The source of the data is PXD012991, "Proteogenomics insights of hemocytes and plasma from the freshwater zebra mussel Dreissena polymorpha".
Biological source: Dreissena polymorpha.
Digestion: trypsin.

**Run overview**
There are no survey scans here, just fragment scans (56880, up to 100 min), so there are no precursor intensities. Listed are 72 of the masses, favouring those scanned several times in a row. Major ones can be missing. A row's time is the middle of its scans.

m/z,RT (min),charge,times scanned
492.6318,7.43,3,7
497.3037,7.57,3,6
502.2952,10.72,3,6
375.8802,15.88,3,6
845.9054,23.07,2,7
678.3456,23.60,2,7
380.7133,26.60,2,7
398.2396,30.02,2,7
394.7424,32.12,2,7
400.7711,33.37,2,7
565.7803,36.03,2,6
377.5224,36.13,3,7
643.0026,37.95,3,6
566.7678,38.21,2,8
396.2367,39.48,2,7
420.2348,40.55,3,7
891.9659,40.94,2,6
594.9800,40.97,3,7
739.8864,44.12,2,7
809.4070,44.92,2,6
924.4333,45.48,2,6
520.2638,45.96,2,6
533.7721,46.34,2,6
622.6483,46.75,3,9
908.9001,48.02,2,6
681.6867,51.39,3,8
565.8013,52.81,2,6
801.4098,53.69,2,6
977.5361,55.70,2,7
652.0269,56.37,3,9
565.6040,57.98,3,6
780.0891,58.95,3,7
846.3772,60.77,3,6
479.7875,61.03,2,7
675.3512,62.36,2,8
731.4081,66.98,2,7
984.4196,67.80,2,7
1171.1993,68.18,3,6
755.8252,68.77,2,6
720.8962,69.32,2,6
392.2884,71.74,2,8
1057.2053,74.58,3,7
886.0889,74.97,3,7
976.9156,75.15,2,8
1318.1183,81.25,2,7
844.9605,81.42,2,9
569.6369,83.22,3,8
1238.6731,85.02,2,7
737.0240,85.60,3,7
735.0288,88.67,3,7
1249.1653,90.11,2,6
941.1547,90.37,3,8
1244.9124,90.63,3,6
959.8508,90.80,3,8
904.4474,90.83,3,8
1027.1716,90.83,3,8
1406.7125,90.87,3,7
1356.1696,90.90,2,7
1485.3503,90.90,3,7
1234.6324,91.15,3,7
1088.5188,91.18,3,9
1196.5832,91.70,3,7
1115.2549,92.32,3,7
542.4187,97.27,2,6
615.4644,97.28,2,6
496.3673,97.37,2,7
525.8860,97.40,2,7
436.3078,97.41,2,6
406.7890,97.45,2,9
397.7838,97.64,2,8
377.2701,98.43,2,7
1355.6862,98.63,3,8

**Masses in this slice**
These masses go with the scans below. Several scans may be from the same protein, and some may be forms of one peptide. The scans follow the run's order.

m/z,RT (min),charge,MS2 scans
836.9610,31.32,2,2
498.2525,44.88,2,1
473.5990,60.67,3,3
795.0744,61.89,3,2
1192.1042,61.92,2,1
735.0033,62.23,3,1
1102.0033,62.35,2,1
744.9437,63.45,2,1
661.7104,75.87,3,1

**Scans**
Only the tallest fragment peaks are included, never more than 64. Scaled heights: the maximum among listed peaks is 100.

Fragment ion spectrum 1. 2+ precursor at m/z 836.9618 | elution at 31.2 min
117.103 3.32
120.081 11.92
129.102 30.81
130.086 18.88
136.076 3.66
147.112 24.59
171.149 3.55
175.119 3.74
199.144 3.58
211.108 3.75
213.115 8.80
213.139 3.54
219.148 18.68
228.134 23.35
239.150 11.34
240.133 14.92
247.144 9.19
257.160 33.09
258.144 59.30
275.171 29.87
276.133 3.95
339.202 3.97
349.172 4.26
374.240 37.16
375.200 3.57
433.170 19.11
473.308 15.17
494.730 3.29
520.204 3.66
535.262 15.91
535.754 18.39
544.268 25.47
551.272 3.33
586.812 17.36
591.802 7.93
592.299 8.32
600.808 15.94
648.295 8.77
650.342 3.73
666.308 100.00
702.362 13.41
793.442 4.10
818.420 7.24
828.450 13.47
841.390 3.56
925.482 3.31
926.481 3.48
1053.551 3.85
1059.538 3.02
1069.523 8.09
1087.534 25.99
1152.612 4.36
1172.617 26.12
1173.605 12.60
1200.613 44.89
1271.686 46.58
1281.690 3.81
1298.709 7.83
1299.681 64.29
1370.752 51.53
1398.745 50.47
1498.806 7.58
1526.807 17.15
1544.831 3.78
Peptide candidates: {"VFQGNRPSNSIVVQK": "confident"}
Labelled peaks:
m/z 120.081: imm F
m/z 129.102: y1-18
m/z 130.086: y1-17
m/z 147.112: y1
m/z 171.149: internal-VV-28
m/z 199.144: internal-VV
m/z 219.148: a2
m/z 228.134: internal-VQ
m/z 247.144: b2
m/z 257.160: y2-18
m/z 258.144: y2-17
m/z 275.171: y2
m/z 276.133: internal-FQ
m/z 374.240: y3
m/z 375.200: b3
m/z 473.308: y4
m/z 535.262: b10-18^2
m/z 535.754: b10-17^2
m/z 544.268: b10^2
m/z 591.802: b11-18^2
m/z 592.299: b11-17^2
m/z 600.808: b11^2
m/z 650.342: b12^2
m/z 702.362: b6
m/z 828.450: precursor-17^2
m/z 1059.538: a10
m/z 1069.523: b10-18
m/z 1087.534: b10
m/z 1172.617: a11
m/z 1200.613: b11
m/z 1271.686: a12
m/z 1298.709: y12
m/z 1299.681: b12
m/z 1370.752: a13
m/z 1398.745: b13
m/z 1498.806: a14
m/z 1526.807: b14

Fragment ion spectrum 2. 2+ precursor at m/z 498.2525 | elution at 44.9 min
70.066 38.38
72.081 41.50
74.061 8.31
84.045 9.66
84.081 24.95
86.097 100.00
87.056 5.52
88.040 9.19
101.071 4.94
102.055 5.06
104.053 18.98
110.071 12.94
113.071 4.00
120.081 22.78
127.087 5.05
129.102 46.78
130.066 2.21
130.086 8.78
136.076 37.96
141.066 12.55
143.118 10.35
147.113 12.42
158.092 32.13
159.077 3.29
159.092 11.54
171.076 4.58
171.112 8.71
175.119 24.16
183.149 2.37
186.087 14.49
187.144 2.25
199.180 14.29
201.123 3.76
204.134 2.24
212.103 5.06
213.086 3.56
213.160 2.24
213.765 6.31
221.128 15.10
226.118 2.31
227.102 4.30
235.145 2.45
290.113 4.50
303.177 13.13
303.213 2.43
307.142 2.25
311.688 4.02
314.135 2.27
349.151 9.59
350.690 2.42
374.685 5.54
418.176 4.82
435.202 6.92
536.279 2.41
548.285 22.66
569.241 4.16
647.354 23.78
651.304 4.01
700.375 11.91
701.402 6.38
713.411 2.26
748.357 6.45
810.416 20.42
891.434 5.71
Peptide candidates: {"NAYVLMER": "confident"}
Labelled peaks:
m/z 72.081: imm V
m/z 84.045: imm E-18
m/z 86.097: imm L/I
m/z 87.056: a1
m/z 102.055: imm E
m/z 104.053: imm M
m/z 136.076: imm Y
m/z 158.092: a2
m/z 175.119: y1
m/z 186.087: b2
m/z 213.160: internal-VL
m/z 349.151: b3
m/z 418.176: y3-17
m/z 435.202: y3
m/z 548.285: y4
m/z 647.354: y5
m/z 810.416: y6

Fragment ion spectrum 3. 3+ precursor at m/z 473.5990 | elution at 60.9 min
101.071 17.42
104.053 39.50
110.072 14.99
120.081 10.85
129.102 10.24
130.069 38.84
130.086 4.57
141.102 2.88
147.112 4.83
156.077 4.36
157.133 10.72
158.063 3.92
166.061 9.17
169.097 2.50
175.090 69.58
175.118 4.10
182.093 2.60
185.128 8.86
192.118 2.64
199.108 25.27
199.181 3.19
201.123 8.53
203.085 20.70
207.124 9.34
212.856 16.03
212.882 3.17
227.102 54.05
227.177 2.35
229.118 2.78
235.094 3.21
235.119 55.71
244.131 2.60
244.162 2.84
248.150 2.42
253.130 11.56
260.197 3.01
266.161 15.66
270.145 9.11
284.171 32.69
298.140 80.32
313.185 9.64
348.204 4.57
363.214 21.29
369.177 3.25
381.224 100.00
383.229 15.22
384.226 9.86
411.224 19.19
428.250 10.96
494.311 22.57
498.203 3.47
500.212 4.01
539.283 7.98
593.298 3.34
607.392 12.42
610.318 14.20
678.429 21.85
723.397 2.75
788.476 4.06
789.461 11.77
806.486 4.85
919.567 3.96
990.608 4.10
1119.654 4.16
Peptide candidates: {"MAPEAIQAILPHK": "confident"}
Labelled peaks:
m/z 101.071: imm Q
m/z 104.053: imm M
m/z 110.072: imm H
m/z 129.102: y1-18
m/z 130.086: y1-17
m/z 147.112: y1
m/z 175.090: a2
m/z 203.085: b2
m/z 266.161: y2-18
m/z 284.171: y2
m/z 298.140: internal-APE
m/z 313.185: internal-AIQ
m/z 348.204: internal-LPH
m/z 363.214: y3-18
m/z 369.177: internal-APEA
m/z 381.224: y3
m/z 384.226: internal-AIQA
m/z 411.224: internal-PEAI
m/z 494.311: y4
m/z 500.212: b5
m/z 539.283: internal-PEAIQ
m/z 607.392: y5
m/z 610.318: internal-PEAIQA
m/z 678.429: y6
m/z 789.461: y7-17
m/z 806.486: y7
m/z 919.567: y8
m/z 990.608: y9
m/z 1119.654: y10

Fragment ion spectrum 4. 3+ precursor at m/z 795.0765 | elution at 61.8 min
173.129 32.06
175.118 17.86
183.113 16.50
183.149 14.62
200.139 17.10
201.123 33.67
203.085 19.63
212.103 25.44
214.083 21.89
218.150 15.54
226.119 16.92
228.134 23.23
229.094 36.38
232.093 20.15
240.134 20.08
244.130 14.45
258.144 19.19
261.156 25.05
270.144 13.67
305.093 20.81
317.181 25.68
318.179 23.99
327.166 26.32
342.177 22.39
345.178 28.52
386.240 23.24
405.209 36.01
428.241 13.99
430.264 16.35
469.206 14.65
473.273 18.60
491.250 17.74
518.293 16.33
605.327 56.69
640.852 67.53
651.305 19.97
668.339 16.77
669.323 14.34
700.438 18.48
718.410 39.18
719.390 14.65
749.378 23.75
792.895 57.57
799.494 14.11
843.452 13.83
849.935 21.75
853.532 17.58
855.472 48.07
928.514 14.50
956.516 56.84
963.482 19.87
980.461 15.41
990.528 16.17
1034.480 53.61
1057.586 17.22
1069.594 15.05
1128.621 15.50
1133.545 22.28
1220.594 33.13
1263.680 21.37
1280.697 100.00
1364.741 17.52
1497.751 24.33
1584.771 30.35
Peptide candidates: {"ISSGLNNLSGC(+57.02)PNLTHLSLSGNK": "confident"}
Labelled peaks:
m/z 173.129: a2
m/z 183.113: b2-18
m/z 200.139: internal-LN-28
m/z 201.123: b2
m/z 212.103: internal-PN
m/z 214.083: internal-SSG-18
m/z 228.134: internal-LN
m/z 229.094: internal-NN
m/z 232.093: internal-SSG
m/z 240.134: internal-SGL-18
m/z 244.130: y2-17
m/z 258.144: internal-SGL
m/z 261.156: y2
m/z 270.144: b3-18
m/z 305.093: internal-SGC(+57.02)
m/z 317.181: a4
m/z 318.179: y3
m/z 327.166: b4-18
m/z 342.177: internal-LNN
m/z 345.178: b4
m/z 405.209: y4
m/z 428.241: y8^2
m/z 518.293: y5
m/z 605.327: y6
m/z 640.852: y12^2
m/z 668.339: b7-18
m/z 669.323: b7-17
m/z 718.410: y7
m/z 749.378: y14^2
m/z 792.895: y15^2
m/z 855.472: y8
m/z 956.516: y9
m/z 963.482: y18^2
m/z 1069.594: y10
m/z 1263.680: y12-17
m/z 1280.697: y12
m/z 1497.751: y14
m/z 1584.771: y15

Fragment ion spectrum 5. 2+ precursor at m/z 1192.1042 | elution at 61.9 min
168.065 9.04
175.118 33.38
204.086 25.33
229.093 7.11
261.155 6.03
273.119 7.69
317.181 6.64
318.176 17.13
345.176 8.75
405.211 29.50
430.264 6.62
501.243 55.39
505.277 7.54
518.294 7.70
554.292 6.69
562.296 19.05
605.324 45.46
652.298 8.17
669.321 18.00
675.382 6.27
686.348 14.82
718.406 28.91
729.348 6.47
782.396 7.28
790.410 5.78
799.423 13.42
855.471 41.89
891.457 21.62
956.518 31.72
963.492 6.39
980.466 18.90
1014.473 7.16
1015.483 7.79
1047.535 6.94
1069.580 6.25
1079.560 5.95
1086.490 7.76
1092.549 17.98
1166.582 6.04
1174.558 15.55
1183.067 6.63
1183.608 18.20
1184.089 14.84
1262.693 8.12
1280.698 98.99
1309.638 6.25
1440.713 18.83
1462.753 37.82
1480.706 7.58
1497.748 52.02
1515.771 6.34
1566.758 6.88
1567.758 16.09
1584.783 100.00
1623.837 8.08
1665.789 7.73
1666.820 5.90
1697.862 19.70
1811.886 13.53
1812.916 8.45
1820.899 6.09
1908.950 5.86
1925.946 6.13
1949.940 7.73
The same neutral mass as scan 4, in a different charge state and at about the same time. The peaks in common include scan 4's y7, y8, y9, y10, y12, y14, y15 and y18^2.
Peptide candidates: {"ISSGLNNLSGC(+57.02)PNLTHLSLSGNK": "confident"}
Labelled peaks:
m/z 229.093: internal-NN
m/z 261.155: y2
m/z 317.181: a4
m/z 318.176: y3
m/z 345.176: b4
m/z 405.211: y4
m/z 518.294: y5
m/z 554.292: b6-18
m/z 605.324: y6
m/z 669.321: b7-17
m/z 686.348: b7
m/z 718.406: y7
m/z 782.396: b8-17
m/z 799.423: b8
m/z 855.471: y8
m/z 956.518: y9
m/z 963.492: y18^2
m/z 1069.580: y10
m/z 1086.490: b11-17
m/z 1183.608: precursor-17^2
m/z 1262.693: y12-18
m/z 1280.698: y12
m/z 1440.713: y13
m/z 1480.706: y14-17
m/z 1497.748: y14
m/z 1566.758: y15-18
m/z 1567.758: y15-17
m/z 1584.783: y15
m/z 1665.789: b16
m/z 1697.862: y16
m/z 1811.886: y17
m/z 1908.950: y18-17
m/z 1925.946: y18

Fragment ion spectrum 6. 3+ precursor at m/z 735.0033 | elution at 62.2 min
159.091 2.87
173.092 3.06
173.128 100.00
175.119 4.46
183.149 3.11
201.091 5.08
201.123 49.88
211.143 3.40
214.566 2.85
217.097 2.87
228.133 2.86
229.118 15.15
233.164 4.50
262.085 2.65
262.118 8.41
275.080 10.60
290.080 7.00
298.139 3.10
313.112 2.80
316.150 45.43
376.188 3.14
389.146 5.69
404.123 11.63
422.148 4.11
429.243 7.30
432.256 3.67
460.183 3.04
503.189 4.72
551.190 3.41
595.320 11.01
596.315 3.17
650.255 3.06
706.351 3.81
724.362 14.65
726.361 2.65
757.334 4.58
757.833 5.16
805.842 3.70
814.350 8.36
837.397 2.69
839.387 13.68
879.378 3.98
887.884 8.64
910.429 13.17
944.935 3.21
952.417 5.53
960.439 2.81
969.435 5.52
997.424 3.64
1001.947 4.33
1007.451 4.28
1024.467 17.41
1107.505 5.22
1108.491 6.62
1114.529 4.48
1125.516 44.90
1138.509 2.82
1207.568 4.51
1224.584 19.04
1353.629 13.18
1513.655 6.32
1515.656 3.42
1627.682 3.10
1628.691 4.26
Peptide candidates: {"SLDLFNC(+57.02)EVTNADEYREK": "confident"}
Labelled peaks:
m/z 173.128: a2
m/z 201.123: b2
m/z 229.118: internal-LD
m/z 262.085: internal-C(+57.02)E-28
m/z 262.118: internal-FN
m/z 275.080: internal-NC(+57.02)
m/z 290.080: internal-C(+57.02)E
m/z 298.139: b3-18
m/z 316.150: b3
m/z 376.188: internal-DLF
m/z 389.146: internal-C(+57.02)EV
m/z 404.123: internal-NC(+57.02)E
m/z 422.148: internal-FNC(+57.02)
m/z 432.256: y3
m/z 503.189: internal-NC(+57.02)EV
m/z 551.190: internal-FNC(+57.02)E
m/z 595.320: y4
m/z 706.351: y5-18
m/z 724.362: y5
m/z 757.334: y12^2
m/z 757.833: y12^2 isotope
m/z 805.842: y13-17^2
m/z 814.350: y13^2
m/z 839.387: y6
m/z 879.378: y14-17^2
m/z 887.884: y14^2
m/z 910.429: y7
m/z 1001.947: y16^2
m/z 1007.451: y8-17
m/z 1024.467: y8
m/z 1107.505: y9-18
m/z 1108.491: y9-17
m/z 1125.516: y9
m/z 1207.568: y10-17
m/z 1224.584: y10
m/z 1353.629: y11
m/z 1513.655: y12

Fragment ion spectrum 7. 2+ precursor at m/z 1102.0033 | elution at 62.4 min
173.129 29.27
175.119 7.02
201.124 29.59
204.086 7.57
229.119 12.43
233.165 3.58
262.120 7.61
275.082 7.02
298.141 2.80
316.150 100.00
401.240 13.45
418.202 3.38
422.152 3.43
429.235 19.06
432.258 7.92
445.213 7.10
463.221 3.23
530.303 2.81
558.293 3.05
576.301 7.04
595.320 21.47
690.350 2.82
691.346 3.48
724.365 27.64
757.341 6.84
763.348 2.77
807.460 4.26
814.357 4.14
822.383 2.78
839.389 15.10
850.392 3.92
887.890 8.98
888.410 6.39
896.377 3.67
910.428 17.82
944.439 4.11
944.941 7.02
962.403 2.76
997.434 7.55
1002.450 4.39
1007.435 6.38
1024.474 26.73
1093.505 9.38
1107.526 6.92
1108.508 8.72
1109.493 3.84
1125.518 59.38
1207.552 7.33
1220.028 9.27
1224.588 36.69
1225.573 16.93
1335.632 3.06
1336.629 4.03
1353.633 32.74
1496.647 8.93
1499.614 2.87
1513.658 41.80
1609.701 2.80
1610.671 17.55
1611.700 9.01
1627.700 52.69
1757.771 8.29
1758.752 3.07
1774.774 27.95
Same neutral mass as scan 6, at another charge and at about the same time. Shared peaks include scan 6's y8, y9, y10, y11, y12, y12^2, y13^2 and y14^2.
Peptide candidates: {"SLDLFNC(+57.02)EVTNADEYREK": "confident"}
Labelled peaks:
m/z 173.129: a2
m/z 201.124: b2
m/z 229.119: internal-LD
m/z 262.120: internal-FN
m/z 275.082: internal-NC(+57.02)
m/z 298.141: b3-18
m/z 316.150: b3
m/z 401.240: a4
m/z 422.152: internal-FNC(+57.02)
m/z 429.235: b4
m/z 432.258: y3
m/z 558.293: b5-18
m/z 576.301: b5
m/z 595.320: y4
m/z 690.350: b6
m/z 724.365: y5
m/z 757.341: y12^2
m/z 814.357: y13^2
m/z 839.389: y6
m/z 887.890: y14^2
m/z 910.428: y7
m/z 944.439: y15^2
m/z 944.941: y15^2 isotope
m/z 962.403: b8-17
m/z 1007.435: y8-17
m/z 1024.474: y8
m/z 1125.518: y9
m/z 1207.552: y10-17
m/z 1224.588: y10
m/z 1335.632: y11-18
m/z 1336.629: y11-18 isotope
m/z 1353.633: y11
m/z 1496.647: y12-17
m/z 1513.658: y12
m/z 1609.701: y13-18
m/z 1610.671: y13-17
m/z 1627.700: y13
m/z 1774.774: y14

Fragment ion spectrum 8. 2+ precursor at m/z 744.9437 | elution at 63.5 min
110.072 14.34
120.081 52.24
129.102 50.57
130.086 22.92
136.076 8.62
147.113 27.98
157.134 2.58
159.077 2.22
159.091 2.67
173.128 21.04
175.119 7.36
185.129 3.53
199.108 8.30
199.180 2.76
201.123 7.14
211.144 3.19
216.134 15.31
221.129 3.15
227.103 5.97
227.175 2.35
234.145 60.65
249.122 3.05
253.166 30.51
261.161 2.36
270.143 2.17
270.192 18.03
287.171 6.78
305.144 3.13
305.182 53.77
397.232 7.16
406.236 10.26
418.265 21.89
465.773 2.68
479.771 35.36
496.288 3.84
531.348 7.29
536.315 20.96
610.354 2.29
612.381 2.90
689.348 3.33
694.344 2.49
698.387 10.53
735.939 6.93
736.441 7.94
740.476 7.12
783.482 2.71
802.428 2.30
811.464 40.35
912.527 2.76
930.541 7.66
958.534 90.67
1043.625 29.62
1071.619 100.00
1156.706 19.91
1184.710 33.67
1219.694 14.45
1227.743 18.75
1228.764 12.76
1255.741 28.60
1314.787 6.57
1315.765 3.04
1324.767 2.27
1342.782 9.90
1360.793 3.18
Peptide candidates: {"LRPETTLFIIASK": "confident"}
Labelled peaks:
m/z 120.081: imm F
m/z 129.102: y1-18
m/z 130.086: y1-17
m/z 147.113: y1
m/z 157.134: internal-IA-28
m/z 159.077: internal-AS
m/z 185.129: internal-IA
m/z 199.108: internal-PE-28
m/z 199.180: internal-II-28
m/z 216.134: y2-18
m/z 227.103: internal-PE
m/z 227.175: internal-II
m/z 234.145: y2
m/z 253.166: b2-17
m/z 261.161: internal-LF
m/z 270.192: b2
m/z 287.171: y3-18
m/z 305.182: y3
m/z 397.232: b7-18^2
m/z 406.236: b7^2
m/z 418.265: y4
m/z 479.771: b8^2
m/z 496.288: b4
m/z 531.348: y5
m/z 536.315: b9^2
m/z 610.354: y11^2
m/z 689.348: internal-PETTLF
m/z 698.387: b6
m/z 735.939: precursor-18^2
m/z 736.441: precursor-18^2 isotope
m/z 811.464: b7
m/z 930.541: a8
m/z 958.534: b8
m/z 1043.625: a9
m/z 1071.619: b9
m/z 1156.706: a10
m/z 1184.710: b10
m/z 1219.694: y11
m/z 1227.743: a11
m/z 1255.741: b11
m/z 1324.767: b12-18
m/z 1342.782: b12

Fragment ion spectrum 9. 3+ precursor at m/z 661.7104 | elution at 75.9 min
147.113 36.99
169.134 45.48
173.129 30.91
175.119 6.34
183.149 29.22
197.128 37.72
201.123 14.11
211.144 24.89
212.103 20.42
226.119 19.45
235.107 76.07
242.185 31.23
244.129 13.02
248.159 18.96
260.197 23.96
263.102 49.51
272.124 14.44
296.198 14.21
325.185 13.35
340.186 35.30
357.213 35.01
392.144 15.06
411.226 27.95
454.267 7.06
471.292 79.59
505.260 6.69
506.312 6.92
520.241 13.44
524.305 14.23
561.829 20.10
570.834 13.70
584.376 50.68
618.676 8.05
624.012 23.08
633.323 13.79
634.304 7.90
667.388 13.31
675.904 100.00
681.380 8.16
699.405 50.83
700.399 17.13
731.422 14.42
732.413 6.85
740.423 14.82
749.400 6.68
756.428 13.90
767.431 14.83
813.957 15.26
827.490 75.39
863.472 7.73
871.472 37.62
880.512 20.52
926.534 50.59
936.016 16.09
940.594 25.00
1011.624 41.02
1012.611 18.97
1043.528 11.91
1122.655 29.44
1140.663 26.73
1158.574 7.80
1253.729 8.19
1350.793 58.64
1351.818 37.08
Peptide candidates: {"IKDFEPLEALKDLPNLK": "confident"}
Labelled peaks:
m/z 147.113: y1
m/z 183.149: internal-PL-28
m/z 211.144: internal-PL
m/z 212.103: internal-PN
m/z 235.107: internal-DF-28
m/z 242.185: b2
m/z 244.129: b4-17^2
m/z 260.197: y2
m/z 263.102: internal-DF
m/z 325.185: internal-LPN
m/z 340.186: b3-17
m/z 357.213: b3
m/z 392.144: internal-DFE
m/z 411.226: internal-PLEA
m/z 454.267: y4-17
m/z 471.292: y4
m/z 506.312: y9^2
m/z 520.241: internal-KDFE
m/z 524.305: internal-PLEAL
m/z 561.829: y10-18^2
m/z 570.834: y10^2
m/z 584.376: y5
m/z 624.012: y16^3
m/z 633.323: b5
m/z 667.388: y12-17^2
m/z 675.904: y12^2
m/z 699.405: y6
m/z 731.422: y13-18^2
m/z 740.423: y13^2
m/z 813.957: y14^2
m/z 827.490: y7
m/z 871.472: y15^2
m/z 1011.624: y9
m/z 1043.528: b9
m/z 1122.655: y10-18
m/z 1140.663: y10
m/z 1350.793: y12

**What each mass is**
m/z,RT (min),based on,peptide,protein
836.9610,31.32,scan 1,VFQGNRPSNSIVVQK,Glucose-6-phosphate isomerase (A0A9D4E2K9)
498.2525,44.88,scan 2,NAYVLMER,Glutathione synthetase (A0A9D4JHE7)
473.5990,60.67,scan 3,MAPEAIQAILPHK,Glucose-6-phosphate isomerase (A0A9D4E2K9)
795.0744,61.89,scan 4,ISSGLNNLSGC(+57.02)PNLTHLSLSGNK,Acidic leucine-rich nuclear phosphoprotein 32 family member A (A0A9D4ME62)
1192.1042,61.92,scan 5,ISSGLNNLSGC(+57.02)PNLTHLSLSGNK,Acidic leucine-rich nuclear phosphoprotein 32 family member A (A0A9D4ME62)
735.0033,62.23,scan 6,SLDLFNC(+57.02)EVTNADEYREK,Acidic leucine-rich nuclear phosphoprotein 32 family member A (A0A9D4ME62)
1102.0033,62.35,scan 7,SLDLFNC(+57.02)EVTNADEYREK,Acidic leucine-rich nuclear phosphoprotein 32 family member A (A0A9D4ME62)
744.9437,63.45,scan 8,LRPETTLFIIASK,Glucose-6-phosphate isomerase (A0A9D4E2K9)
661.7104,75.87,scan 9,IKDFEPLEALKDLPNLK,Acidic leucine-rich nuclear phosphoprotein 32 family member A (A0A9D4ME62)

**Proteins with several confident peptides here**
- Scans 1, 3 and 8: 3 peptides of Glucose-6-phosphate isomerase (DPMN_173383, A0A9D4E2K9). These scans cover residues 203-215 and 459-486 of its 559 residues.
- Scans 4, 5, 6, 7 and 9: 3 peptides of Acidic leucine-rich nuclear phosphoprotein 32 family member A (DPMN_038395, A0A9D4ME62). These scans cover residues 74-131 of its 275 residues.